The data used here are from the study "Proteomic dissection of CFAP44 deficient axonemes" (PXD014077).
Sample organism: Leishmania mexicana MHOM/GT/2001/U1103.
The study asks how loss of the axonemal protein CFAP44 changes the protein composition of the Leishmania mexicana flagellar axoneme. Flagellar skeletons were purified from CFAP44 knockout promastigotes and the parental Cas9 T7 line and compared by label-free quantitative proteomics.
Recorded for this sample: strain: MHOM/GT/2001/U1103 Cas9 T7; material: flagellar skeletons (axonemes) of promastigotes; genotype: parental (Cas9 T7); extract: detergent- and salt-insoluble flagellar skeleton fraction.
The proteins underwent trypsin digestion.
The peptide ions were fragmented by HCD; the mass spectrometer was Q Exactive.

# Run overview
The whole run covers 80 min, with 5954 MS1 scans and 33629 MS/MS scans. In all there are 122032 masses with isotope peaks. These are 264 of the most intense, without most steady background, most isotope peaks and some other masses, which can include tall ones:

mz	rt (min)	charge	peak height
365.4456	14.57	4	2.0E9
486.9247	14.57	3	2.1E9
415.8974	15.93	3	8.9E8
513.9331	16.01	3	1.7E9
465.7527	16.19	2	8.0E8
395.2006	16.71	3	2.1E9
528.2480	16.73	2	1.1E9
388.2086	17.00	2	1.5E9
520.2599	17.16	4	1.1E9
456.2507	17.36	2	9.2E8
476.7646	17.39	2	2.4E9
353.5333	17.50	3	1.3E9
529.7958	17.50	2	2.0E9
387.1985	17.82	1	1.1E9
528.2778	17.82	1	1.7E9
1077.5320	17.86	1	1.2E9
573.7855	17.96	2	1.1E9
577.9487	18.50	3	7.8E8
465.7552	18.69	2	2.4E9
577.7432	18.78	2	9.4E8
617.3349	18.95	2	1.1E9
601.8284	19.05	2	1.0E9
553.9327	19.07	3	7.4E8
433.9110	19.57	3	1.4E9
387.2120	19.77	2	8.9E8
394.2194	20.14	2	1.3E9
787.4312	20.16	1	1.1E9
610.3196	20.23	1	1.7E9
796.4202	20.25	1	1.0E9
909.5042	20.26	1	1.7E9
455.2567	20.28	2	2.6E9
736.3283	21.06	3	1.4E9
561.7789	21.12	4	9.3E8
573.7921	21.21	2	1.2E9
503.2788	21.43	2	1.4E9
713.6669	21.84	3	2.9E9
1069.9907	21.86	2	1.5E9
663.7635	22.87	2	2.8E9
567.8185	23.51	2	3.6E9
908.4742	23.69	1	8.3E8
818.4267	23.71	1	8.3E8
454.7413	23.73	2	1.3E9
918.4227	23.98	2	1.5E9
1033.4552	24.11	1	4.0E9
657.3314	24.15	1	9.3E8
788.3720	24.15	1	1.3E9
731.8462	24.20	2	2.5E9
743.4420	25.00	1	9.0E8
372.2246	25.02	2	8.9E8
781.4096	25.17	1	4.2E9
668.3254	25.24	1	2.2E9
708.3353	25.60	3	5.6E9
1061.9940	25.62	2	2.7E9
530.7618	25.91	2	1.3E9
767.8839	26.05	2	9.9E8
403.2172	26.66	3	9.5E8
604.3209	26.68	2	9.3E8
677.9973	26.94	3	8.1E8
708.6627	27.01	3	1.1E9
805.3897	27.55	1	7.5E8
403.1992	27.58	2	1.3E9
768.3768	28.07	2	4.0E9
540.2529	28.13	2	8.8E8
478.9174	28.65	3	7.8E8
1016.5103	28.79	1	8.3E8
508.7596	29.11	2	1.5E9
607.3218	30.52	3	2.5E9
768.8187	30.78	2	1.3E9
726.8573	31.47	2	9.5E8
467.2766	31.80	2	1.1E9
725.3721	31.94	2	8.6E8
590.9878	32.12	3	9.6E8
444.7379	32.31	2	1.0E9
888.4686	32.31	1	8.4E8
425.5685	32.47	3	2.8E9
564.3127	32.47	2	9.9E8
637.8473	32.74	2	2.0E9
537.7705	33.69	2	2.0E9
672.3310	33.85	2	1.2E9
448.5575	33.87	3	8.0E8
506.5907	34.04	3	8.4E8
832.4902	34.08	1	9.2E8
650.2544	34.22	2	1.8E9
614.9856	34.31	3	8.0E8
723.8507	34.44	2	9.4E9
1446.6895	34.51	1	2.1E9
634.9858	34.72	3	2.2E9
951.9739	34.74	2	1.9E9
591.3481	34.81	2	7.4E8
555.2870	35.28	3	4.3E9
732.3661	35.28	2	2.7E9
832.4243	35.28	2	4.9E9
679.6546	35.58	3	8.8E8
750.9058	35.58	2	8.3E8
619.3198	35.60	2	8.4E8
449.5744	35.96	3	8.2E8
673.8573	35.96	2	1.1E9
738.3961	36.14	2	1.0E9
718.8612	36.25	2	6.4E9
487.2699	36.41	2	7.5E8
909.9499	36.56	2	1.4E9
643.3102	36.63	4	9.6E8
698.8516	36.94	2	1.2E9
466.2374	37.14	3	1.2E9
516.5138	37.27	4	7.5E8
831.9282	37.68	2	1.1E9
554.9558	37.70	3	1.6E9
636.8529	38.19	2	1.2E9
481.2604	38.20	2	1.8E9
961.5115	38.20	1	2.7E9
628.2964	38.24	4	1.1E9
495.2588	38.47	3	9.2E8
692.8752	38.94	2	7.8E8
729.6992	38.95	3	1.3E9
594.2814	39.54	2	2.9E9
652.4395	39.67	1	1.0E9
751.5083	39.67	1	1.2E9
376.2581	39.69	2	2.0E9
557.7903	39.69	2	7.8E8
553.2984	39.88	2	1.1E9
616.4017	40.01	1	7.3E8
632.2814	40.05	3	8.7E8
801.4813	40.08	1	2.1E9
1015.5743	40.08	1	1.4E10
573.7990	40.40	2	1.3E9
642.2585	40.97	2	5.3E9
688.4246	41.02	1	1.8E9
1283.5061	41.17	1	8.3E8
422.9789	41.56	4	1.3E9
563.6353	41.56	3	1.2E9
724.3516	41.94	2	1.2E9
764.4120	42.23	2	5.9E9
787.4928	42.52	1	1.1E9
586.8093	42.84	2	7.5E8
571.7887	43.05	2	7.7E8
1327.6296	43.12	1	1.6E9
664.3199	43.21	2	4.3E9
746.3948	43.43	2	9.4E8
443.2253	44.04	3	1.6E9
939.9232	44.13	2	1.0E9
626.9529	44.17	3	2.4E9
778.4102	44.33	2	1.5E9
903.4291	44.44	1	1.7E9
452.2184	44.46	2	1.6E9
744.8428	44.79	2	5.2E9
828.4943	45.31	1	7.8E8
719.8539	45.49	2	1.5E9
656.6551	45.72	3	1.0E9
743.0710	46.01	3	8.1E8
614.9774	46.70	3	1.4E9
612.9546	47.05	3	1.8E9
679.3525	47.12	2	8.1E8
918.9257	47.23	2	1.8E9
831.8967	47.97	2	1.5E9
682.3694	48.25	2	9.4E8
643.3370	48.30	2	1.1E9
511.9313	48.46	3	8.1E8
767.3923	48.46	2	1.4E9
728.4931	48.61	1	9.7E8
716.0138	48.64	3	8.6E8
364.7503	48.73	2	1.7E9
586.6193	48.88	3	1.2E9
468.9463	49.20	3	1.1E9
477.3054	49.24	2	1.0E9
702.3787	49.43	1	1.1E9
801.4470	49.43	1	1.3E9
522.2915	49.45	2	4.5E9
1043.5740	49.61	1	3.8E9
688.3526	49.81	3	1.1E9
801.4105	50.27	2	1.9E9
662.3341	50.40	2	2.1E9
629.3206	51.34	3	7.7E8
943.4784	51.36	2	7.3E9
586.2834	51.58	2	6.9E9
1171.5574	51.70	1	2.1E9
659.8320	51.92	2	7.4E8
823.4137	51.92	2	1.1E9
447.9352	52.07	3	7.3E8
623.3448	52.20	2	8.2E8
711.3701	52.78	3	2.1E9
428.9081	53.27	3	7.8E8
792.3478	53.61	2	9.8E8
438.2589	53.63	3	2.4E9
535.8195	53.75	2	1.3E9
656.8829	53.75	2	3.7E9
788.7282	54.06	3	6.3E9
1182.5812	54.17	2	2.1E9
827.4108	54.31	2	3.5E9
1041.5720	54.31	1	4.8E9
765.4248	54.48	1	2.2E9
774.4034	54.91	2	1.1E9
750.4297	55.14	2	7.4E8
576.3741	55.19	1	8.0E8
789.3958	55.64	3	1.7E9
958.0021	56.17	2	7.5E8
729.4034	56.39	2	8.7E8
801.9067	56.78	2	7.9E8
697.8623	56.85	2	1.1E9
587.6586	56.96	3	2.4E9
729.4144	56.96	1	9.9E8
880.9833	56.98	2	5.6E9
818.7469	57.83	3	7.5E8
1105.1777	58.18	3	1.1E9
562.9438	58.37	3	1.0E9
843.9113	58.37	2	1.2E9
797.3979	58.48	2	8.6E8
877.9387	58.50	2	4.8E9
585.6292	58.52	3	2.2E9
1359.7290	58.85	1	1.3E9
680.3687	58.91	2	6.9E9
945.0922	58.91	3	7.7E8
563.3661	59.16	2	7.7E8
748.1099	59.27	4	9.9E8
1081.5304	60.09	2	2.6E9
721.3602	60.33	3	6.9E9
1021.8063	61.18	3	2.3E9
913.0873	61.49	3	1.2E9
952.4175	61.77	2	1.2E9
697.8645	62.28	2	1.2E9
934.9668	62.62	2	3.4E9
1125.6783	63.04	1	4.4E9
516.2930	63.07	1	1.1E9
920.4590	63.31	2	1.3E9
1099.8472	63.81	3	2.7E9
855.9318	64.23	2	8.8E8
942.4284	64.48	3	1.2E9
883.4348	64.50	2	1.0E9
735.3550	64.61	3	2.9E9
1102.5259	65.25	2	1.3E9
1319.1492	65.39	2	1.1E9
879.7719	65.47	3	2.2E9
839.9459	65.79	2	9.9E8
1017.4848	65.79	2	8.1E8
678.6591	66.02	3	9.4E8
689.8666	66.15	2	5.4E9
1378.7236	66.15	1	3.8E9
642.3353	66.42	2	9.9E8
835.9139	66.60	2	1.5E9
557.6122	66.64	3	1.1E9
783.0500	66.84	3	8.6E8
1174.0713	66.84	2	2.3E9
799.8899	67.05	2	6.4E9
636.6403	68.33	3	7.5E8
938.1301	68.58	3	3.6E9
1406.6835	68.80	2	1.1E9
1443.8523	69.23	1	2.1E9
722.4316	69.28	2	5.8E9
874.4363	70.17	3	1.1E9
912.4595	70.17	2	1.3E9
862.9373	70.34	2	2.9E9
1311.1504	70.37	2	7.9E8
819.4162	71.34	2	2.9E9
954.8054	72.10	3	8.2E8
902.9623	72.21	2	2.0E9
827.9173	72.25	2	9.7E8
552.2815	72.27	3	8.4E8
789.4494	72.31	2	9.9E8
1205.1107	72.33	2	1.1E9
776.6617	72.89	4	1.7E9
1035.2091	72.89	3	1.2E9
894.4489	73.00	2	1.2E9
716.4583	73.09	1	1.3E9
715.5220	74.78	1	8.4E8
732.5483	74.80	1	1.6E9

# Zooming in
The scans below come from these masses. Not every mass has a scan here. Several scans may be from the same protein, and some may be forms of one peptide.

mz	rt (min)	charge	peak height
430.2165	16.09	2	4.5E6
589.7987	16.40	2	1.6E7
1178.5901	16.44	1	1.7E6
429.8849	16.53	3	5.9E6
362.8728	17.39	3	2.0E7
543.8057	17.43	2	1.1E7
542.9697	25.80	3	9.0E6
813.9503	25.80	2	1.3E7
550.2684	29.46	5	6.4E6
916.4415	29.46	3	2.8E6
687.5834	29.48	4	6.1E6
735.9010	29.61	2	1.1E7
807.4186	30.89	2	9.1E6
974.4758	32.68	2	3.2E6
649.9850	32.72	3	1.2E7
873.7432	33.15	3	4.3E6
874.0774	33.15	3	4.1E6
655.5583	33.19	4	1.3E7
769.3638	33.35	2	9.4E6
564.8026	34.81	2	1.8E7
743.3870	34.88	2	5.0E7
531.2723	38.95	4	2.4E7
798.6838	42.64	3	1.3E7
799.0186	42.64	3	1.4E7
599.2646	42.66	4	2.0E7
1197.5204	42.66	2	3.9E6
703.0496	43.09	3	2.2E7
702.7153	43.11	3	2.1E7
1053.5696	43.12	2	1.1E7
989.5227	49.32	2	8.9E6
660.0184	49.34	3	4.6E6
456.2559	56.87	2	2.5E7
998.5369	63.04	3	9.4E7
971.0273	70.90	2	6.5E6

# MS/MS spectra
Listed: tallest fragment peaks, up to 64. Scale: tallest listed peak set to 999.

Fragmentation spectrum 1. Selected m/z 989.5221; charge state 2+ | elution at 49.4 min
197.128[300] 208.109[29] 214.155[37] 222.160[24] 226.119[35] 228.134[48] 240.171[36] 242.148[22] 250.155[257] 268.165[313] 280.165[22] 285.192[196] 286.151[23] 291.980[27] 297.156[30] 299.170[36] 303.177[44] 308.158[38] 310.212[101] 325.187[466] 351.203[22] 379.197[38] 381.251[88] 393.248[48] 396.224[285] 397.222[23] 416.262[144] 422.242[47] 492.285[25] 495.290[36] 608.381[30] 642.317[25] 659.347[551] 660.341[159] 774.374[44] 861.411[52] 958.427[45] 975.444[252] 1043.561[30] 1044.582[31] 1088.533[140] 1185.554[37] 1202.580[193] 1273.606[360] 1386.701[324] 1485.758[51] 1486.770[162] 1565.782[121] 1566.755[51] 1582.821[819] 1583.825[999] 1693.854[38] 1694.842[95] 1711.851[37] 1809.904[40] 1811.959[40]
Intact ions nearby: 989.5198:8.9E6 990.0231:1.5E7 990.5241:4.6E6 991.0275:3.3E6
Proposed sequence: APVQPVLANINSDNELQR [99%]
Source protein: Flagellar attachment zone protein 1 conserved domain-containing protein (LMXM_21_1240, E9AVA8)
Fragment assignments: y14+ isotope = 1583.825; y14+ = 1582.821; y5+ = 659.347; int. PVQ = 325.187; y11+ = 1273.606; y12+ = 1386.701; b3+ = 268.165; int. PV = 197.128; b4+ = 396.224; b3-H2O+ = 250.155; y8+ = 975.444; y10+ = 1202.580; y3+ = 416.262; y9+ = 1088.533; y14-NH3+ = 1565.782; int. PVL = 310.212; int. PVLA = 381.251; y7+ = 861.411; y13+ = 1485.758; int. VQ = 228.134; int. PVQP = 422.242; y8-NH3+ = 958.427; y2+ = 303.177; y6+ = 774.374; y15-NH3+ = 1693.854; b4-NH3+ = 379.197; int. LQ-CO = 214.155; y10-NH3+ = 1185.554; int. LAN = 299.170; a3+ = 240.171; int. PVLAN = 495.290; int. QP = 226.119; y5-NH3+ = 642.317; y2-NH3+ = 286.151; int. LQ = 242.148

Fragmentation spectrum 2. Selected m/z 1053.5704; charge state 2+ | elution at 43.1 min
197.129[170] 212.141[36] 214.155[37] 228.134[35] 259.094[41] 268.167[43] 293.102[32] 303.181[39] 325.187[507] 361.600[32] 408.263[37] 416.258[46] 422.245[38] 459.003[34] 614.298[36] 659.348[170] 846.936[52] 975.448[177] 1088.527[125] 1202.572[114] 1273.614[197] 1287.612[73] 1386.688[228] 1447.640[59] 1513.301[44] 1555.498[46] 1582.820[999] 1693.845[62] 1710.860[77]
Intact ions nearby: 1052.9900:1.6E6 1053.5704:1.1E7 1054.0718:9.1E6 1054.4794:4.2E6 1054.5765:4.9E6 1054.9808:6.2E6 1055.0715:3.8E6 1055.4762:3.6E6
Compared with scan 1, this peptide measures about 128.10 Da heavier. Shared peaks include that scan's y3+, y5+, y8+, y9+, y10+, y11+, y12+ and y14+.
Proposed sequence: KAPVQPVLANINSDNELQR [99%]
Source protein: Flagellar attachment zone protein 1 conserved domain-containing protein (LMXM_21_1240, E9AVA8)
Fragment assignments: y14+ = 1582.820; int. PVQ = 325.187; y12+ = 1386.688; y11+ = 1273.614; y8+ = 975.448; int. PV = 197.129; y5+ = 659.348; y9+ = 1088.527; y10+ = 1202.572; y15+ = 1710.860; y15-NH3+ = 1693.845; y15-H2O++ = 846.936; y3+ = 416.258; int. APV = 268.167; y2+ = 303.181; int. VQ = 228.134

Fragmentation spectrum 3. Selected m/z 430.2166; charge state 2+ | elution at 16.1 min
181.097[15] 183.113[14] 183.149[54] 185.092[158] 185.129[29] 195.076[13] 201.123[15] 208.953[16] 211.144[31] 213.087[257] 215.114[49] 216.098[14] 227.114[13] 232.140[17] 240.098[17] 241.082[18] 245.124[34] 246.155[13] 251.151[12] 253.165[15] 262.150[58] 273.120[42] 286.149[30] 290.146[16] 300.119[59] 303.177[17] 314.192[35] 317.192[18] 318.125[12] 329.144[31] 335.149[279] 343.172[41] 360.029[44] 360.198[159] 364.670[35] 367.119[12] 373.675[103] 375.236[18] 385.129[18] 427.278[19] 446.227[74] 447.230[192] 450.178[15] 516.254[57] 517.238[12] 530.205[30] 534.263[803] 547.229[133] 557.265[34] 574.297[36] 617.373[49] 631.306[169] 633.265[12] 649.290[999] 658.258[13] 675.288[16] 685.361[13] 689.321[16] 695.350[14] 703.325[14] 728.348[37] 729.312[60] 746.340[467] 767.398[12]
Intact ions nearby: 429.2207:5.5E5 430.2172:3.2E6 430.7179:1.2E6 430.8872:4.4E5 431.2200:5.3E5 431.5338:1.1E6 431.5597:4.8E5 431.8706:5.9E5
Proposed sequence: LPDSSGAGR [99%]
Source protein: Flagellar attachment zone protein 1 conserved domain-containing protein (LMXM_21_1240, E9AVA8)
Fragment assignments: y7+ = 649.290; y6+ = 534.263; y8+ = 746.340; int. PD = 213.087; y5+ = 447.230; y4+ = 360.198; int. PD-CO = 185.092; y8++ = 373.675; y8-NH3+ = 729.312; int. PDS = 300.119; y6-H2O+ = 516.254; a2+ = 183.149; y2-NH3+ = 215.114; int. SGAG = 273.120; y4-NH3+ = 343.172; y8-H2O++ = 364.670; b2+ = 211.144; y3-NH3+ = 286.149; y3+ = 303.177; y2+ = 232.140; int. SGA = 216.098; y6-NH3+ = 517.238

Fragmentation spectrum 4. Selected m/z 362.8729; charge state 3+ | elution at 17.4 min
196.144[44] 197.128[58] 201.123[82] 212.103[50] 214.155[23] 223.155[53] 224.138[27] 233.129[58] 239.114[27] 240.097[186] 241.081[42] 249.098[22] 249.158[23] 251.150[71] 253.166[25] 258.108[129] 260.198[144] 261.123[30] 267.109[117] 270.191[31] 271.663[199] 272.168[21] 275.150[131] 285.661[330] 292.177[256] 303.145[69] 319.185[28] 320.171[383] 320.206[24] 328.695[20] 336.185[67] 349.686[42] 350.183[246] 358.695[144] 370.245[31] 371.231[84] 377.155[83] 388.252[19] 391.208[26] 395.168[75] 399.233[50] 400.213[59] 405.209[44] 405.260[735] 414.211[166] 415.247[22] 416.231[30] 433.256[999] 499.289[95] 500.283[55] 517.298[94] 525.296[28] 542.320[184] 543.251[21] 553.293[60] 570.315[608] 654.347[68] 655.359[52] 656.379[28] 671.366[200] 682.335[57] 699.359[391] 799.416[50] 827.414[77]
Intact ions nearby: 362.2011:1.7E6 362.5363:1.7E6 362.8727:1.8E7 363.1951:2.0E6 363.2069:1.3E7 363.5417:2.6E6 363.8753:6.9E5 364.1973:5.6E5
Proposed sequence: RYLHEQLK [98%]
Source protein: Flagellar attachment zone protein 1 conserved domain-containing protein (LMXM_21_1240, E9AVA8)
Fragment assignments: b3+ = 433.256; a3+ = 405.260; b4+ = 570.315; b5+ = 699.359; b2+ = 320.171; b4++ = 285.661; a2+ = 292.177; b5++ = 350.183; a5+ = 671.366; int. EQ-H2O = 240.097; a4+ = 542.320; b6++ = 414.211; y2+ = 260.198; int. EQ = 258.108; int. HE = 267.109; y4-H2O+ = 499.289; y4+ = 517.298; y3-NH3+ = 371.231; int. HEQ-H2O = 377.155; b6+ = 827.414; int. HEQ = 395.168; int. LH = 251.150; b2-NH3+ = 303.145; b4-NH3+ = 553.293; b5-NH3+ = 682.335; int. LH-CO = 223.155; a6+ = 799.416; b6-H2O++ = 405.209; y3-H2O+ = 370.245; b3-NH3+ = 416.231; int. HE-CO = 239.114; int. HE-H2O = 249.098; b3-H2O+ = 415.247; y3+ = 388.252

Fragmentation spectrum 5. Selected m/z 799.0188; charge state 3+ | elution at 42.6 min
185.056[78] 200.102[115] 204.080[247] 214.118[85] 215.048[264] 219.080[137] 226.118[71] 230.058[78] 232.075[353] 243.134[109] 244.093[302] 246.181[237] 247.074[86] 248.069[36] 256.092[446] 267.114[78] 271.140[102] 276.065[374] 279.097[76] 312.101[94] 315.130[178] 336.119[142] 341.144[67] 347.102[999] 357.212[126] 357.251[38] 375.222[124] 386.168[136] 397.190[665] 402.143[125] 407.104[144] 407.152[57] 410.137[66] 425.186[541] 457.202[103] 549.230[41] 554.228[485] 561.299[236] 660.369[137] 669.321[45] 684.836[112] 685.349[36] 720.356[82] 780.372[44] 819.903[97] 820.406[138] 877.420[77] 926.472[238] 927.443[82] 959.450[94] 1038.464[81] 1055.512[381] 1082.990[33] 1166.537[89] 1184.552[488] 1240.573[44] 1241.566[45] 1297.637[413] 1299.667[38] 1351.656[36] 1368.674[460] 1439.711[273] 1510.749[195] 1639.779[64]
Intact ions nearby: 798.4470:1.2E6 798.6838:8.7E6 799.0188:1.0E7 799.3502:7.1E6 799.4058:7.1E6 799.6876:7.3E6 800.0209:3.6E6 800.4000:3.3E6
Proposed sequence: AC[+57.0215]DMYDGAAAALEEEHVREEK picked at isotope +1 [99%]
Source protein: Flagellar attachment zone protein 1 conserved domain-containing protein (LMXM_21_1240, E9AVA8)
Fragment assignments: b3+ = 347.102; y9+ = 1184.552; y11+ = 1368.674; y10+ = 1297.637; y8+ = 1055.512; int. C[+57.0215]D = 276.065; b2+ = 232.075; int. DGA = 244.093; y12+ = 1439.711; a2+ = 204.080; y7+ = 926.472; y4+ = 561.299; y13+ = 1510.749; int. DGAA = 315.130; int. C[+57.0215]DM = 407.104; int. YDG = 336.119; y15++ isotope = 820.406; y5+ = 660.369; int. DM-CO = 219.080; int. GAA = 200.102; y11++ = 684.836; int. LE = 243.134; int. GAAA = 271.140; y15++ = 819.903; y9-H2O+ = 1166.537; int. DM = 247.074; int. AAA = 214.118; y12++ = 720.356; y16++ = 877.420; int. YD = 279.097; int. DMY = 410.137; int. YDGA = 407.152; int. C[+57.0215]D-CO = 248.069; y11-NH3+ = 1351.656

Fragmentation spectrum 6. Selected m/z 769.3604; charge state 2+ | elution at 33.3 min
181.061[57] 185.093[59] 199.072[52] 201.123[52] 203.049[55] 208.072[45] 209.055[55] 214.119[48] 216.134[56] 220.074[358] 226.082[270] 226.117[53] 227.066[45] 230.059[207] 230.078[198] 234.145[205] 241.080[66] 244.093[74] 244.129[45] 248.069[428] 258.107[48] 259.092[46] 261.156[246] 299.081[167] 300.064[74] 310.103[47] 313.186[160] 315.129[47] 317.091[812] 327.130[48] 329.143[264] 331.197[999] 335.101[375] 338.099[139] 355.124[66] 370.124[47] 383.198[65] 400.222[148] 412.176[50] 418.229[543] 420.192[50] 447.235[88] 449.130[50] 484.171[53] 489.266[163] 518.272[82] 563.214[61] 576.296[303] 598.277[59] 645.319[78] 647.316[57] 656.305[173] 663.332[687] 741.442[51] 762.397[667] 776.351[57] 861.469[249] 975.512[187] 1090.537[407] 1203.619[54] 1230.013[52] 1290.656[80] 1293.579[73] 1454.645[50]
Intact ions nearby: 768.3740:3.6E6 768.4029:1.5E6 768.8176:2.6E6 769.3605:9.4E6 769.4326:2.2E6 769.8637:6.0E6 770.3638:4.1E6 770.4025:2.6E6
Proposed sequence: C[+57.0215]SSIDNVVSSASPSK [99%]
Source protein: Flagellar attachment zone protein 1 conserved domain-containing protein (LMXM_21_1240, E9AVA8)
Fragment assignments: y3+ = 331.197; b3-H2O+ = 317.091; y7+ = 663.332; y8+ = 762.397; y4+ = 418.229; b2+ = 248.069; y11+ = 1090.537; b3+ = 335.101; a2+ = 220.074; y6+ = 576.296; int. DNV = 329.143; y9+ = 861.469; b2-H2O+ = 230.059; y2+ = 234.145; int. DN = 230.078; y10+ = 975.512; y5+ = 489.266; y3-H2O+ = 313.186; y4-H2O+ = 400.222; y13+ = 1290.656; y7-H2O+ = 645.319; b5+ = 563.214; int. SP = 185.093; y2-H2O+ = 216.134; y12+ = 1203.619; int. SI = 201.123; int. NV = 214.119

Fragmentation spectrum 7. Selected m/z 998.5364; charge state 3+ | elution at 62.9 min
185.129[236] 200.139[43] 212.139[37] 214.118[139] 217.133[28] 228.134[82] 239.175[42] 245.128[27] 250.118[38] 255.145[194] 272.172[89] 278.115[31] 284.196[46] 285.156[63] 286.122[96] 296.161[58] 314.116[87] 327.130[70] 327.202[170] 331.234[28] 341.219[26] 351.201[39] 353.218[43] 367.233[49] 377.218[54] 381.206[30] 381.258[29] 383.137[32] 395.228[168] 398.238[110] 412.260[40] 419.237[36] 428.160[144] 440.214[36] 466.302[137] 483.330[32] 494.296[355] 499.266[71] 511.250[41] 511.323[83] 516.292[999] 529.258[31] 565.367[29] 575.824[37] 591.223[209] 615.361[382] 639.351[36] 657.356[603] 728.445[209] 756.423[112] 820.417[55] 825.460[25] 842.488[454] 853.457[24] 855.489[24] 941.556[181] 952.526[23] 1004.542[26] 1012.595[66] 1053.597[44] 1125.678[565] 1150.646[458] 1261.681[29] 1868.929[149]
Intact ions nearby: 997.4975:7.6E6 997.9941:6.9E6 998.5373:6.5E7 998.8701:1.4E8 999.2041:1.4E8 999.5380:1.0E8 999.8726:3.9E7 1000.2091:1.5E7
Proposed sequence: none found

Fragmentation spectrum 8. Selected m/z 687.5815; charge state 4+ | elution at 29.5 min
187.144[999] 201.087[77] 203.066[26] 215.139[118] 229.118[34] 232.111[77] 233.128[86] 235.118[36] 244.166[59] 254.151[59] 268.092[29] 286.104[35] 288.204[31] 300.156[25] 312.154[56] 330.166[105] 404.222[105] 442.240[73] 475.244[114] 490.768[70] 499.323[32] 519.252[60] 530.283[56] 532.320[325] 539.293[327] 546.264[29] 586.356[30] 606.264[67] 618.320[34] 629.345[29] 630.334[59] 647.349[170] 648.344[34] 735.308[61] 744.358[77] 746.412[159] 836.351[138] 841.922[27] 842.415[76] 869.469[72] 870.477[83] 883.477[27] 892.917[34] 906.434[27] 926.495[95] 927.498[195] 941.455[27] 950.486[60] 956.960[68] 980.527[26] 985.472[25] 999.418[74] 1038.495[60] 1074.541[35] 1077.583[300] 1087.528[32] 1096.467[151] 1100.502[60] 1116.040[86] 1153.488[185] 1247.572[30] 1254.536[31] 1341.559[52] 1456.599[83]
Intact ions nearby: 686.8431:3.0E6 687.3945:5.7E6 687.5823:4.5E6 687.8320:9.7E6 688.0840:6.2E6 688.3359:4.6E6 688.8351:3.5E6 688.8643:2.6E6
Proposed sequence: TLDSTGPYTENYGRDPPHVDGTARK [99%]
Source protein: Flagellar attachment zone protein 1 conserved domain-containing protein (LMXM_21_1240, E9AVA8)
Fragment assignments: a2+ = 187.144; y10++ = 539.293; y5+ = 532.320; y10+ = 1077.583; y6+ = 647.349; y7+ = 746.412; b2+ = 215.139; b3+ = 330.166; y8++ = 442.240; y9++ = 490.768; y17++ = 956.960; y18++ = 1038.495; b3-H2O+ = 312.154; y10-H2O++ = 530.283; int. PH = 235.118; int. LD = 229.118; int. PPHVD = 546.264; y6-H2O+ = 629.345; y16++ = 906.434; y8+ = 883.477; y15++ = 841.922; int. DS = 203.066; y9+ = 980.527

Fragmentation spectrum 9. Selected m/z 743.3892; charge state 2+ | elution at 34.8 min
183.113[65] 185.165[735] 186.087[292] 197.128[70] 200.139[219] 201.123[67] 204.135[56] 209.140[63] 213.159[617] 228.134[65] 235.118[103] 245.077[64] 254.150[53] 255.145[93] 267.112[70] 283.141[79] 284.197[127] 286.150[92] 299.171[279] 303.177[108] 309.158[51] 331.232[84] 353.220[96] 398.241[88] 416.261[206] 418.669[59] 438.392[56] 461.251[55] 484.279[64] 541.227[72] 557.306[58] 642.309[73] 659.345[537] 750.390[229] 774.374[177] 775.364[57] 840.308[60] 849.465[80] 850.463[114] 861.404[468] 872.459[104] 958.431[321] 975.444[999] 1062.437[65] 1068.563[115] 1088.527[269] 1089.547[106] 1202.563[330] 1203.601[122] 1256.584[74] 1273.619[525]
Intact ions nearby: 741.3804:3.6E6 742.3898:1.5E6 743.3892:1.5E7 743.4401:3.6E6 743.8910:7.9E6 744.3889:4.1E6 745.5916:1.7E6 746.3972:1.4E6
Against scan 1, this peptide measures about 492.27 Da lighter. Shared peaks include that scan's y3+, y5+, y6+, y7+, y8+, y9+, y10+ and y11+.
Proposed sequence: VLANINSDNELQR [99%]
Source protein: Flagellar attachment zone protein 1 conserved domain-containing protein (LMXM_21_1240, E9AVA8)
Fragment assignments: y8+ = 975.444; a2+ = 185.165; b2+ = 213.159; y5+ = 659.345; y11+ = 1273.619; y7+ = 861.404; y10+ = 1202.563; y8-NH3+ = 958.431; int. AN = 186.087; int. LAN = 299.171; y9+ = 1088.527; int. NI-CO = 200.139; y3+ = 416.261; y6+ = 774.374; b3+ = 284.197; y2+ = 303.177; y2-NH3+ = 286.150; b4+ = 398.241; y11-NH3+ = 1256.584; int. NI = 228.134

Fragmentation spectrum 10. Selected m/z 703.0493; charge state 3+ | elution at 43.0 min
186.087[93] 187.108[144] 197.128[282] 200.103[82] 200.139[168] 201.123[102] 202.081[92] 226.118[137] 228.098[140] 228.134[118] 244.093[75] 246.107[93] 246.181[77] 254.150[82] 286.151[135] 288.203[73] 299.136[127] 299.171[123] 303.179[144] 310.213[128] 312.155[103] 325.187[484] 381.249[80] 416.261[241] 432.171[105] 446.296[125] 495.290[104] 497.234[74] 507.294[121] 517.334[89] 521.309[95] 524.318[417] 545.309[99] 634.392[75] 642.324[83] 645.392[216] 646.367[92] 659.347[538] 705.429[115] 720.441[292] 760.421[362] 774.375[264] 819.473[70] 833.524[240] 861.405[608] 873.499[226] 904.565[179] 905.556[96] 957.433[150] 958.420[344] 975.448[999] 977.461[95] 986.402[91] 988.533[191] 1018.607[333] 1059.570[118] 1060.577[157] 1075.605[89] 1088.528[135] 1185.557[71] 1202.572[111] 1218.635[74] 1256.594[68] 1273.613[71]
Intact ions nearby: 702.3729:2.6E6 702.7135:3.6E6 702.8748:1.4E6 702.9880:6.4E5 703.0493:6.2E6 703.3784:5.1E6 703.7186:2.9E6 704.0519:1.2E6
Proposed sequence: KAPVQPVLANINSDNELQR picked at isotope +1 [99%]
Source protein: Flagellar attachment zone protein 1 conserved domain-containing protein (LMXM_21_1240, E9AVA8)
Fragment assignments: y8+ = 975.448; y7+ = 861.405; y5+ = 659.347; int. PVQ = 325.187; b5+ = 524.318; y8-NH3+ = 958.420; b10+ = 1018.607; b7+ = 720.441; int. PV = 197.128; y6+ = 774.375; y3+ = 416.261; b8+ = 833.524; b9+ = 904.565; b2+ = 200.139; y8-H2O+ = 957.433; y2+ = 303.179; int. QP = 226.118; y2-NH3+ = 286.151; y9+ = 1088.528; int. PVL = 310.213; int. LAN = 299.171; b5-NH3+ = 507.294; int. VQ = 228.134; y10+ = 1202.572; int. PVLAN = 495.290; y4+ = 545.309; int. PVQPV = 521.309; int. AN = 186.087; int. NS = 202.081; y5-NH3+ = 642.324; b5-NH3++ = 254.150; int. PVLA = 381.249; int. NE = 244.093; int. PVQPVL = 634.392; y10-NH3+ = 1185.557; y11+ = 1273.613; y11-NH3+ = 1256.594

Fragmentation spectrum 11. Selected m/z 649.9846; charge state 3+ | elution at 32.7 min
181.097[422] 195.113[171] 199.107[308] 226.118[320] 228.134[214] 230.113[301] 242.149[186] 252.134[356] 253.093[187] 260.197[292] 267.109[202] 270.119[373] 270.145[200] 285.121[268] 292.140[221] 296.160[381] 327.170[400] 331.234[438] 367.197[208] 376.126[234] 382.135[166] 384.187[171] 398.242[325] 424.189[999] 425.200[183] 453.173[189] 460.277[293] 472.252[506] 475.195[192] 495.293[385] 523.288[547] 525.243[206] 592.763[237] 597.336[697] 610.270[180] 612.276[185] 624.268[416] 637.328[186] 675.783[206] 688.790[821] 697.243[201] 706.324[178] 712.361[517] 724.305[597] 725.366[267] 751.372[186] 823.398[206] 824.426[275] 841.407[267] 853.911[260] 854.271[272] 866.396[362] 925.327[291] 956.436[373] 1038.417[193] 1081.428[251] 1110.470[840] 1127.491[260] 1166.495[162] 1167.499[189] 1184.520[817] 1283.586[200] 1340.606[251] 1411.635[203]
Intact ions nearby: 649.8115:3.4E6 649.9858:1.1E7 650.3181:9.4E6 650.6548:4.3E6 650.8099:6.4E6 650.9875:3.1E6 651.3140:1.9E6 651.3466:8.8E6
Proposed sequence: AGLPPTAGVGGNDEDHEALK [99%]
Source protein: Flagellar attachment zone protein 1 conserved domain-containing protein (LMXM_21_1240, E9AVA8)
Fragment assignments: y10-NH3+ = 1110.470; y11+ = 1184.520; y5+ = 597.336; int. PPTAGV = 523.288; y6+ = 712.361; y3+ = 331.234; int. PPT = 296.160; y8+ = 956.436; int. PTA-H2O = 252.134; int. TAG = 230.113; y4+ = 460.277; y2+ = 260.197; y7+ = 841.407; y17++ = 853.911; y10+ = 1127.491; y13+ = 1340.606; y11++ = 592.763; int. AGV = 228.134; int. PPTA = 367.197; y7-H2O+ = 823.398; y14+ = 1411.635; y12+ = 1283.586; int. PTA = 270.145; y11-NH3+ = 1167.499; int. DHEA = 453.173; b3+ = 242.149; y14++ = 706.324; int. EDH = 382.135; y11-H2O+ = 1166.495

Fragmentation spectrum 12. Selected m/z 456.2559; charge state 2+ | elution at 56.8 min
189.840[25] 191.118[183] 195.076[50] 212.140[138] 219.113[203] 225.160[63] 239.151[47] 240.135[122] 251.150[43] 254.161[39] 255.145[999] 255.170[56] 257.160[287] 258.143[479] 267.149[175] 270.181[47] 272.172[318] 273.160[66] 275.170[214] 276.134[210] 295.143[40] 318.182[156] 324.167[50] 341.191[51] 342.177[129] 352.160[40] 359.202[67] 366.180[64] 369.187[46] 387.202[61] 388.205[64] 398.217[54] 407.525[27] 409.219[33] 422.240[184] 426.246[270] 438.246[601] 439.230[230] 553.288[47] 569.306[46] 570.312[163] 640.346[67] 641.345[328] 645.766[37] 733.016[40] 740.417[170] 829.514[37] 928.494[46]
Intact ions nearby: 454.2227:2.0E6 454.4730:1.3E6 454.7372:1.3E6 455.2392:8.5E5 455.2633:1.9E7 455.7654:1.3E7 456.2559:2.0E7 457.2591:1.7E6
Proposed sequence: no peptide assigned

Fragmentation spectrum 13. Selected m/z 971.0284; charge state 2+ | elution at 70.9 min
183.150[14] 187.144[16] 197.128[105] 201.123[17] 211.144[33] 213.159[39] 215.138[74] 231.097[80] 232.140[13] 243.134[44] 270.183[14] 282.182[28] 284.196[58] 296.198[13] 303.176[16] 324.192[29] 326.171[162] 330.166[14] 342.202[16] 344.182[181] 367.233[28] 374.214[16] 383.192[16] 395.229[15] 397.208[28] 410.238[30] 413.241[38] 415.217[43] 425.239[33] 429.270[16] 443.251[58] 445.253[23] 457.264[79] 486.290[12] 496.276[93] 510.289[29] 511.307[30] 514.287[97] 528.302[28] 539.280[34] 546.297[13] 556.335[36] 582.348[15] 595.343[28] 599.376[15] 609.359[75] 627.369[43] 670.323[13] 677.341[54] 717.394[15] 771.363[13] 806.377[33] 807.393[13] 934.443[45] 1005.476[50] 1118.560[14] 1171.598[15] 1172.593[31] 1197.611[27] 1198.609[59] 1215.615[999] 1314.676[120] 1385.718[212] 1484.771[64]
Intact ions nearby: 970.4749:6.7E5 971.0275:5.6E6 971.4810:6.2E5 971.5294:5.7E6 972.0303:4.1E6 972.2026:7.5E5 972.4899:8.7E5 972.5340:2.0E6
Proposed sequence: LTELVAVPLAQEMTAAAGR [99%]
Source protein: Flagellar attachment zone protein 1 conserved domain-containing protein (LMXM_21_1240, E9AVA8)
Fragment assignments: y12+ = 1215.615; y14+ = 1385.718; b3+ = 344.182; b3-H2O+ = 326.171; y13+ = 1314.676; b2-H2O+ = 197.128; int. TE = 231.097; b4+ = 457.264; b6-H2O+ = 609.359; b2+ = 215.138; y15+ = 1484.771; int. TELV = 443.251; int. LVA = 284.196; y7+ = 677.341; y10+ = 1005.476; y9+ = 934.443; int. EL = 243.134; b6+ = 627.369; int. LV = 213.159; int. ELVA = 413.241; b5+ = 556.335; int. PLAQE = 539.280; y8+ = 806.377; int. PL = 211.144; int. PLAQ = 410.238; int. ELV-H2O = 324.192; int. VAVP = 367.233; int. PLA = 282.182; y12-H2O+ = 1197.611; y5+ = 445.253; y4+ = 374.214; a2+ = 187.144; a4+ = 429.270; int. ELV = 342.202; y3+ = 303.176; a6+ = 599.376; y11+ = 1118.560; int. PL-CO = 183.150; int. VAV = 270.183; int. PLAQEM = 670.323; y2+ = 232.140; y6+ = 546.297

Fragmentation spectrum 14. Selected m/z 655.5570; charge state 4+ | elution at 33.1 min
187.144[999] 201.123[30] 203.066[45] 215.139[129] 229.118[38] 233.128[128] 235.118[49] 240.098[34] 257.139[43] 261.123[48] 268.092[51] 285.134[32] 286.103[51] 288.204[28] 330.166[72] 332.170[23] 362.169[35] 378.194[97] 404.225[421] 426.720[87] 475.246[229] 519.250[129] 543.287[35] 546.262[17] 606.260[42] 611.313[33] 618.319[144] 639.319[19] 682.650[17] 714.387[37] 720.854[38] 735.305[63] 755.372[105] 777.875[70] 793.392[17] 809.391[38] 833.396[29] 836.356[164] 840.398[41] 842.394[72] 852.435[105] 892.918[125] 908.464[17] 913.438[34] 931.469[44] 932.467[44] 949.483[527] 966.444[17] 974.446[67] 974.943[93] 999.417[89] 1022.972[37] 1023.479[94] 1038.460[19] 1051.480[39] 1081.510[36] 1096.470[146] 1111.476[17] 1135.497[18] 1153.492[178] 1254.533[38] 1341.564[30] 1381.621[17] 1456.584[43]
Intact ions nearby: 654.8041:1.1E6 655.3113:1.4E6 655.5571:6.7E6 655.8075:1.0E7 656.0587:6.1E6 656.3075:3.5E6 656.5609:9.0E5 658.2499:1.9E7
Relative to scan 8, the neutral mass is about 128.10 Da lighter. Shared peaks include scan 8's b2+ and b3+. Moved by the same mass, divided by the ion's charge: scan 8's y5+ to 404.225 (y4+ here), y6+ to 519.250 (y5+ here), y7+ to 618.319 (y6+ here), y8+ to 755.372 (y7+ here), y8++ to 378.194 (y7++ here).
Proposed sequence: TLDSTGPYTENYGRDPPHVDGTAR [99%]
Source protein: Flagellar attachment zone protein 1 conserved domain-containing protein (LMXM_21_1240, E9AVA8)
Fragment assignments: a2+ = 187.144; y9+ = 949.483; y4+ = 404.225; y9++ = 475.246; y6+ = 618.319; b2+ = 215.139; y5+ = 519.250; int. PY-CO = 233.128; y16++ = 892.918; y8+ = 852.435; y7+ = 755.372; y7++ = 378.194; y17++ isotope = 974.943; y8++ = 426.720; b3+ = 330.166; y15++ = 842.394; y14++ = 777.875; y17++ = 974.446; int. PH = 235.118; int. PY = 261.123; int. DS = 203.066; y9-NH3+ = 932.467; y9-H2O+ = 931.469; y19++ = 1051.480; y13++ = 720.854; int. LD = 229.118; y18++ = 1022.972; int. PYT = 362.169; int. LD-CO = 201.123; y15-H2O++ = 833.396; int. PPH = 332.170; y12++ = 639.319; int. PPHVD = 546.262

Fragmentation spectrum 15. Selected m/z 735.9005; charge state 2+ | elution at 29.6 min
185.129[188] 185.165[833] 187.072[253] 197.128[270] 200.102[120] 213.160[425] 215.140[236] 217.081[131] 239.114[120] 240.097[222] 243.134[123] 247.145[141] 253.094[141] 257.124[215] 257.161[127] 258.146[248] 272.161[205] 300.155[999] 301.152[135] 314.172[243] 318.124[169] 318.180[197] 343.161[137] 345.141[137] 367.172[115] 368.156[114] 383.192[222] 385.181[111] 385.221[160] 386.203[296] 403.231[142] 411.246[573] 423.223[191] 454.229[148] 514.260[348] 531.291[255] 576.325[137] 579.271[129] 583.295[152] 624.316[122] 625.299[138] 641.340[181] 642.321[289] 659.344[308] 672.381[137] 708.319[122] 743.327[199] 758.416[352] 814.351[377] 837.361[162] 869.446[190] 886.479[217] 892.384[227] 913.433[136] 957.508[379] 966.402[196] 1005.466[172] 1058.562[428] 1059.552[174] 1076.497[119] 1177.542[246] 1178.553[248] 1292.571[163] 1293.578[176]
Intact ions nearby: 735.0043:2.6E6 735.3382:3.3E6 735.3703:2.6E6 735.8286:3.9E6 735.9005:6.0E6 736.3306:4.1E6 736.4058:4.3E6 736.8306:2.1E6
Proposed sequence: IGELTAQVQQQQK [99%]
Source protein: Flagellar attachment zone protein 1 conserved domain-containing protein (LMXM_21_1240, E9AVA8)
Fragment assignments: b3+ = 300.155; y9+ = 1058.562; y8+ = 957.508; y6+ = 758.416; y4-NH3+ = 514.260; y5+ = 659.344; y3-NH3+ = 386.203; y5-NH3+ = 642.321; y4+ = 531.291; y2-NH3+ = 258.146; y7+ = 886.479; a3+ = 272.161; y7-NH3+ = 869.446; y3-H2O+ = 385.221; y3+ = 403.231; int. TAQ = 301.152; y2-H2O+ = 257.161; int. QQQ = 385.181
Another precursor seems to contribute: FNSREEELMC[+57.0215]R/2 at m/z 735.83, with y4+ = 579.271; y5+ = 708.319; y6+ = 837.361; b7+ = 892.384; y7+ = 966.402; b8+ = 1005.466

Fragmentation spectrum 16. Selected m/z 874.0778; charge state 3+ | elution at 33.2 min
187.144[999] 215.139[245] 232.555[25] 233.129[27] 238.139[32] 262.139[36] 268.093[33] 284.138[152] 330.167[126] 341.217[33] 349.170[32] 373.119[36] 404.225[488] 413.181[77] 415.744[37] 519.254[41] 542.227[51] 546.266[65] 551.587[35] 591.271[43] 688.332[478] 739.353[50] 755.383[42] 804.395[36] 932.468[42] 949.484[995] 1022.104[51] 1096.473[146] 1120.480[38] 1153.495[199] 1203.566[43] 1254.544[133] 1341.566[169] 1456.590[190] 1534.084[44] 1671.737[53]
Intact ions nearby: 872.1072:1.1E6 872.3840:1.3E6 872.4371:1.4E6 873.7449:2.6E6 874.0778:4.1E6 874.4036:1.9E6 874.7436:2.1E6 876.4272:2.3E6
Proposed sequence: TLDSTGPYTENYGRDPPHVDGTAR picked at isotope +1 [90%]
Source protein: Flagellar attachment zone protein 1 conserved domain-containing protein (LMXM_21_1240, E9AVA8)
Fragment assignments: a2+ = 187.144; y9+ = 949.484; y4+ = 404.225; b2+ = 215.139; b3+ = 330.167; int. PPHVD = 546.266; y7+ = 755.383; y9-NH3+ = 932.468; y5+ = 519.254

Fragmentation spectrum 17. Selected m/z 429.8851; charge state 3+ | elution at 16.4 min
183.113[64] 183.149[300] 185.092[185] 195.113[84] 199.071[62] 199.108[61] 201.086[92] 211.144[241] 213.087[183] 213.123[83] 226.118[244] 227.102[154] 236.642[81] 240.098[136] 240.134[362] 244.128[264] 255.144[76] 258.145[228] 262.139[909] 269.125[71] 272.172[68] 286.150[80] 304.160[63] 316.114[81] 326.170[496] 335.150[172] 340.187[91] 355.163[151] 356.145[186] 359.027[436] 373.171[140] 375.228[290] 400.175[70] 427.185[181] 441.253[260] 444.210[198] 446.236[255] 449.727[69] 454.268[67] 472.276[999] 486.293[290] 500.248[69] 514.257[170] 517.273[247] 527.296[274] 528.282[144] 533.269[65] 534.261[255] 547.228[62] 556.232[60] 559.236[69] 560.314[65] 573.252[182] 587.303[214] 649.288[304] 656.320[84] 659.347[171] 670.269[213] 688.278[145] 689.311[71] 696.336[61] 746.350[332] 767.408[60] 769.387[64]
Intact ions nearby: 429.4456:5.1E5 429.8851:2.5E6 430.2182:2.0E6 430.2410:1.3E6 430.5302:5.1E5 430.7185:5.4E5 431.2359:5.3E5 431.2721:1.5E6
Proposed sequence: KEDAEKDPLDK [99%]
Source protein: Flagellar attachment zone protein 1 conserved domain-containing protein (LMXM_21_1240, E9AVA8)
Fragment assignments: y4+ = 472.276; y2+ = 262.139; int. DPL = 326.170; b2-H2O+ = 240.134; y2-H2O+ = 244.128; b2+ = 258.145; y5+ = 587.303; b4+ = 444.210; b3-NH3+ = 356.145; b5+ = 573.252; b4-NH3+ = 427.185; b3-H2O+ = 355.163; b3+ = 373.171; y4++ = 236.642; int. EDA = 316.114; b7-NH3++ = 400.175; y8-NH3++ = 449.727; y4-H2O+ = 454.268

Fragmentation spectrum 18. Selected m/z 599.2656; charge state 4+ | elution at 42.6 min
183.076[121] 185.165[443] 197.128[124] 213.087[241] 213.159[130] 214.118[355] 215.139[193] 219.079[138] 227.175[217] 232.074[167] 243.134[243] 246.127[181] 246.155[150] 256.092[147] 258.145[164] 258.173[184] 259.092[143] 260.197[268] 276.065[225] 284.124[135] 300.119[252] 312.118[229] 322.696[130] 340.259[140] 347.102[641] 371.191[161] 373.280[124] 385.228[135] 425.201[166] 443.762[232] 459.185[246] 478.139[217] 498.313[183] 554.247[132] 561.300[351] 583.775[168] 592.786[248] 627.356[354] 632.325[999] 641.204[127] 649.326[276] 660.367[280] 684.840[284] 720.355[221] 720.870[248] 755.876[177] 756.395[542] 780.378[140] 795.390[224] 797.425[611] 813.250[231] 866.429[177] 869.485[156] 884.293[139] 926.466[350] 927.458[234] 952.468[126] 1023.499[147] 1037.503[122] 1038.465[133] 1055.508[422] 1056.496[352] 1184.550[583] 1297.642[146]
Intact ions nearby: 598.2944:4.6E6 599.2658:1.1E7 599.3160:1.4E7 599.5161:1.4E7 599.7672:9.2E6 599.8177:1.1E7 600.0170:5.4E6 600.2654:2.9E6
Proposed sequence: AC[+57.0215]DMYDGAAAALEEEHVREEK [99%]
Source protein: Flagellar attachment zone protein 1 conserved domain-containing protein (LMXM_21_1240, E9AVA8)
Fragment assignments: b3+ = 347.102; y6+ = 797.425; y9+ = 1184.550; y8+ = 1055.508; int. AAA = 214.118; y4+ = 561.300; y7+ = 926.466; y11++ = 684.840; y5+ = 660.367; y10++ = 649.326; y9++ = 592.786; b7+ = 813.250; y12++ = 720.355; b4+ = 478.139; y13++ = 755.876; y9-H2O++ = 583.775; b2+ = 232.074; y2-H2O+ = 258.145; y10+ = 1297.642; b8+ = 884.293; b5+ = 641.204; y8-H2O+ = 1037.503

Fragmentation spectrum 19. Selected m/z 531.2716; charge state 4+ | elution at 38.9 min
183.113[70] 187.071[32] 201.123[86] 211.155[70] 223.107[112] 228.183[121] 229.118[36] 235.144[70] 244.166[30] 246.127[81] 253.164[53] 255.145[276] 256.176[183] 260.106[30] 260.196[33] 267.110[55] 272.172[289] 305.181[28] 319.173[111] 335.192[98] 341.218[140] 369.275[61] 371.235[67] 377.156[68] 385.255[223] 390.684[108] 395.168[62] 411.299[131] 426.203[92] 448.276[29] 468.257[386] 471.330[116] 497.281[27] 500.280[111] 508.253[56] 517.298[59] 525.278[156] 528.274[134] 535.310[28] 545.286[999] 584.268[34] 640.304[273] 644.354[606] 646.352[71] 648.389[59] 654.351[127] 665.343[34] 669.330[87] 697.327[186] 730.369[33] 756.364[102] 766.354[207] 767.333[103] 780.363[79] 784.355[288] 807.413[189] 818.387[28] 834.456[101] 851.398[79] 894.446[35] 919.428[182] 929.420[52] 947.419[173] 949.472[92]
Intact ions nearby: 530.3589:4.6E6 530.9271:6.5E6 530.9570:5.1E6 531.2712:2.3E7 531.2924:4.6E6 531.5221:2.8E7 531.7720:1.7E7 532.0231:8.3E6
Proposed sequence: LREEHDALNNYLHEQLK [90%]
Source protein: Flagellar attachment zone protein 1 conserved domain-containing protein (LMXM_21_1240, E9AVA8)
Fragment assignments: b4+ = 528.274; y5+ = 654.351; a4+ = 500.280; y5-NH3++ = 319.173; b6++ = 390.684; b7++ = 426.203; b7+ = 851.398; b6+ = 780.363; a3+ = 371.235; y4+ = 517.298; b2-NH3+ = 253.164; b5+ = 665.343; y2+ = 260.196

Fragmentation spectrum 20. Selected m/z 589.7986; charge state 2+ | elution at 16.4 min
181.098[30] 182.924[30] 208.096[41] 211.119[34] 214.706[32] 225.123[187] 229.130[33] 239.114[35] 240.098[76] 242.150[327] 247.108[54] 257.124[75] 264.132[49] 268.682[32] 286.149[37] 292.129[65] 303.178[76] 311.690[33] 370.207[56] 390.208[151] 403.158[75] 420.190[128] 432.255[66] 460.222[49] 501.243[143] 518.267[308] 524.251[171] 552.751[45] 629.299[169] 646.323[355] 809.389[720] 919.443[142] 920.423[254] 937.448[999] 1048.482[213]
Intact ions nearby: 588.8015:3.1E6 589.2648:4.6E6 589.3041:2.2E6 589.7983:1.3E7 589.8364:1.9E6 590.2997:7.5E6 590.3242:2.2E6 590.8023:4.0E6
Proposed sequence: IQQYQQSGAR [99%]
Source protein: Flagellar attachment zone protein 1 conserved domain-containing protein (LMXM_21_1240, E9AVA8)
Fragment assignments: y8+ = 937.448; y7+ = 809.389; y6+ = 646.323; b2+ = 242.150; y5+ = 518.267; y8-NH3+ = 920.423; y9-NH3+ = 1048.482; b2-NH3+ = 225.123; y9-H2O++ = 524.251; y6-NH3+ = 629.299; y4+ = 390.208; y5-NH3+ = 501.243; y8-H2O+ = 919.443; int. QQY = 420.190; y3+ = 303.178; int. QQ = 257.124; int. QY = 292.129; b3+ = 370.207; y8-H2O++ = 460.222; int. QY-CO = 264.132; y3-NH3+ = 286.149; y2-NH3+ = 229.130

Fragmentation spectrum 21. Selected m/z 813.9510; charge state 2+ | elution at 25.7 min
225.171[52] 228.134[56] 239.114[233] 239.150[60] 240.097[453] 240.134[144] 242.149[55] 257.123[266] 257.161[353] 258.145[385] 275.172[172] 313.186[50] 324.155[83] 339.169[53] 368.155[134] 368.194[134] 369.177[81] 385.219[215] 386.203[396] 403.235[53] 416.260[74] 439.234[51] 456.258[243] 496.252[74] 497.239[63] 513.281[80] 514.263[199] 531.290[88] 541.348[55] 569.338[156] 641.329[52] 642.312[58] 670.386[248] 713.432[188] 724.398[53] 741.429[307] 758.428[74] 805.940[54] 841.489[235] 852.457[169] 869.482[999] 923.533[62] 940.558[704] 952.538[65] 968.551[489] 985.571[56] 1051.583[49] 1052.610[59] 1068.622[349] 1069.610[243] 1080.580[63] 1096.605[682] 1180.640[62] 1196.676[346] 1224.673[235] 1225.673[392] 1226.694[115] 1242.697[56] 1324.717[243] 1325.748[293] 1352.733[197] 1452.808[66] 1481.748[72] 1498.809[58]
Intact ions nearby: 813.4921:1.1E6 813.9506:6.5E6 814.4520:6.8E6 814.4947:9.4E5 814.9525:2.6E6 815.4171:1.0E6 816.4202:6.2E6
Against scan 15, this peptide measures about 156.10 Da heavier. Recurring here: that scan's y3+, y4+ and y6+. Shifted by that mass: that scan's b3+ to 456.258 (b4+ here).
Proposed sequence: RIGELTAQVQQQQK [99%]
Source protein: Flagellar attachment zone protein 1 conserved domain-containing protein (LMXM_21_1240, E9AVA8)
Fragment assignments: b8+ = 869.482; a9+ = 940.558; b10+ = 1096.605; b9+ = 968.551; y3-NH3+ = 386.203; y2-NH3+ = 258.145; y2-H2O+ = 257.161; a10+ = 1068.622; a11+ = 1196.676; b7+ = 741.429; int. QQ = 257.123; b6+ = 670.386; b4+ = 456.258; a8+ = 841.489; b11+ = 1224.673; y3-H2O+ = 385.219; y4-NH3+ = 514.263; b12+ = 1352.733; a7+ = 713.432; y2+ = 275.172; b8-NH3+ = 852.457; b5+ = 569.338; y4+ = 531.290; y4-H2O+ = 513.281; y6+ = 758.428; y13-H2O+ = 1452.808; y5-NH3+ = 642.312; int. QV = 228.134; a5+ = 541.348; y3+ = 403.235; b7-NH3+ = 724.398; b4-NH3+ = 439.234

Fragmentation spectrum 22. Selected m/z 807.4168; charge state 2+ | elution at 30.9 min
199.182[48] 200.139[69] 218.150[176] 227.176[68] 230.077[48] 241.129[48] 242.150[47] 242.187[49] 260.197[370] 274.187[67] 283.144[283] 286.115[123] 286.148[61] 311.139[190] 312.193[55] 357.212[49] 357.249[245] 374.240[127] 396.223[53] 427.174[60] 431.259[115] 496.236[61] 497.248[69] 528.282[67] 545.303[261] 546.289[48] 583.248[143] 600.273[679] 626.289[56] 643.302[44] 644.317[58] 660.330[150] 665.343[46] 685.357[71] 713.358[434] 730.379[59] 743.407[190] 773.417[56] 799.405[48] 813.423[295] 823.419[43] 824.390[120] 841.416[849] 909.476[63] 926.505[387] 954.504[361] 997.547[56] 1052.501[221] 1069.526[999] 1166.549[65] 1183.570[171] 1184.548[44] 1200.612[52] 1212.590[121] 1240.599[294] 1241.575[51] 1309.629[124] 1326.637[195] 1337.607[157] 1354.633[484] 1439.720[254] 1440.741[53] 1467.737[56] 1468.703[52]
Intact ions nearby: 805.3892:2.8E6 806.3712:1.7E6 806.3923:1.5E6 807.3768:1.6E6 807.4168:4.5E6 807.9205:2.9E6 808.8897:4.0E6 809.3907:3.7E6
Proposed sequence: REQGELQLDNGNLK [99%]
Source protein: Flagellar attachment zone protein 1 conserved domain-containing protein (LMXM_21_1240, E9AVA8)
Fragment assignments: b9+ = 1069.526; b7+ = 841.416; b5+ = 600.273; b12+ = 1354.633; b6+ = 713.358; a8+ = 926.505; y2+ = 260.197; b8+ = 954.504; a7+ = 813.423; b11+ = 1240.599; y5+ = 545.303; y13-H2O+ = 1439.720; b9-NH3+ = 1052.501; a12+ = 1326.637; b10+ = 1183.570; b12-NH3+ = 1337.607; y6+ = 660.330; b5-NH3+ = 583.248; y3+ = 374.240; int. NGN = 286.115; a11+ = 1212.590; b7-NH3+ = 824.390; y4+ = 431.259; a6+ = 685.357; y5-NH3+ = 528.282; b10-NH3+ = 1166.549; b2+ = 286.148; y7+ = 773.417; y11+ = 1200.612; y2-H2O+ = 242.187; y3-NH3+ = 357.212; int. DN = 230.077; int. LQ = 242.150; y6-NH3+ = 643.302

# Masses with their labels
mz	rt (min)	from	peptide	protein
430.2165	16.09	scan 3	LPDSSGAGR	Flagellar attachment zone protein 1 conserved domain-containing protein (E9AVA8)
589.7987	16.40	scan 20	IQQYQQSGAR	Flagellar attachment zone protein 1 conserved domain-containing protein (E9AVA8)
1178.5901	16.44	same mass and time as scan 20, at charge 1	IQQYQQSGAR	Flagellar attachment zone protein 1 conserved domain-containing protein (E9AVA8)
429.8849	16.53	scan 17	KEDAEKDPLDK	Flagellar attachment zone protein 1 conserved domain-containing protein (E9AVA8)
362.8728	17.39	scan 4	RYLHEQLK	Flagellar attachment zone protein 1 conserved domain-containing protein (E9AVA8)
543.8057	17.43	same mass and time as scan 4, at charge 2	RYLHEQLK	Flagellar attachment zone protein 1 conserved domain-containing protein (E9AVA8)
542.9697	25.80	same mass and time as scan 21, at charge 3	RIGELTAQVQQQQK	Flagellar attachment zone protein 1 conserved domain-containing protein (E9AVA8)
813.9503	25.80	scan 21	RIGELTAQVQQQQK	Flagellar attachment zone protein 1 conserved domain-containing protein (E9AVA8)
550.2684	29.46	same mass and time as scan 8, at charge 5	TLDSTGPYTENYGRDPPHVDGTARK	Flagellar attachment zone protein 1 conserved domain-containing protein (E9AVA8)
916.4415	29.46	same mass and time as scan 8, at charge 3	TLDSTGPYTENYGRDPPHVDGTARK	Flagellar attachment zone protein 1 conserved domain-containing protein (E9AVA8)
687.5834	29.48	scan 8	TLDSTGPYTENYGRDPPHVDGTARK	Flagellar attachment zone protein 1 conserved domain-containing protein (E9AVA8)
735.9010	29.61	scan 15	IGELTAQVQQQQK	Flagellar attachment zone protein 1 conserved domain-containing protein (E9AVA8)
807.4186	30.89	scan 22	REQGELQLDNGNLK	Flagellar attachment zone protein 1 conserved domain-containing protein (E9AVA8)
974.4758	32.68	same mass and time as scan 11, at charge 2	AGLPPTAGVGGNDEDHEALK	Flagellar attachment zone protein 1 conserved domain-containing protein (E9AVA8)
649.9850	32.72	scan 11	AGLPPTAGVGGNDEDHEALK	Flagellar attachment zone protein 1 conserved domain-containing protein (E9AVA8)
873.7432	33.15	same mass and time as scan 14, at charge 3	TLDSTGPYTENYGRDPPHVDGTAR	Flagellar attachment zone protein 1 conserved domain-containing protein (E9AVA8)
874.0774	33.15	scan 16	TLDSTGPYTENYGRDPPHVDGTAR picked at isotope +1	Flagellar attachment zone protein 1 conserved domain-containing protein (E9AVA8)
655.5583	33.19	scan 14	TLDSTGPYTENYGRDPPHVDGTAR	Flagellar attachment zone protein 1 conserved domain-containing protein (E9AVA8)
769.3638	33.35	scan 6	C[+57.0215]SSIDNVVSSASPSK	Flagellar attachment zone protein 1 conserved domain-containing protein (E9AVA8)
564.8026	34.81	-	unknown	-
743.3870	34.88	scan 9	VLANINSDNELQR	Flagellar attachment zone protein 1 conserved domain-containing protein (E9AVA8)
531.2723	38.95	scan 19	LREEHDALNNYLHEQLK	Flagellar attachment zone protein 1 conserved domain-containing protein (E9AVA8)
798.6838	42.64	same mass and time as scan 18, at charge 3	AC[+57.0215]DMYDGAAAALEEEHVREEK	Flagellar attachment zone protein 1 conserved domain-containing protein (E9AVA8)
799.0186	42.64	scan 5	AC[+57.0215]DMYDGAAAALEEEHVREEK picked at isotope +1	Flagellar attachment zone protein 1 conserved domain-containing protein (E9AVA8)
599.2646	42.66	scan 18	AC[+57.0215]DMYDGAAAALEEEHVREEK	Flagellar attachment zone protein 1 conserved domain-containing protein (E9AVA8)
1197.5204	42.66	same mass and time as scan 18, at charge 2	AC[+57.0215]DMYDGAAAALEEEHVREEK	Flagellar attachment zone protein 1 conserved domain-containing protein (E9AVA8)
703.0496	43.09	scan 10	KAPVQPVLANINSDNELQR picked at isotope +1	Flagellar attachment zone protein 1 conserved domain-containing protein (E9AVA8)
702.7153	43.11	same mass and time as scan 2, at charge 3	KAPVQPVLANINSDNELQR	Flagellar attachment zone protein 1 conserved domain-containing protein (E9AVA8)
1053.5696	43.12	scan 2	KAPVQPVLANINSDNELQR	Flagellar attachment zone protein 1 conserved domain-containing protein (E9AVA8)
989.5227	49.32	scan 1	APVQPVLANINSDNELQR	Flagellar attachment zone protein 1 conserved domain-containing protein (E9AVA8)
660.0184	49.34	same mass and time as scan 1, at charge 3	APVQPVLANINSDNELQR	Flagellar attachment zone protein 1 conserved domain-containing protein (E9AVA8)
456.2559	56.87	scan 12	unknown	-
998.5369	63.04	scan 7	unknown	-
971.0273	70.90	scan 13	LTELVAVPLAQEMTAAAGR	Flagellar attachment zone protein 1 conserved domain-containing protein (E9AVA8)

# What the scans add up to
- Scans 1, 2, 3, 4, 5, 6, 8, 9, 10, 11, 13, 14, 15, 16, 17, 18, 19, 20, 21 and 22: 17 peptides of Flagellar attachment zone protein 1 conserved domain-containing protein (LMXM_21_1240, E9AVA8). These scans cover residues 890-914, 922-968, 976-989, 991-1004, 1013-1048, 1075-1095, 1165-1175 and 1222-1255 of its 1262 residues.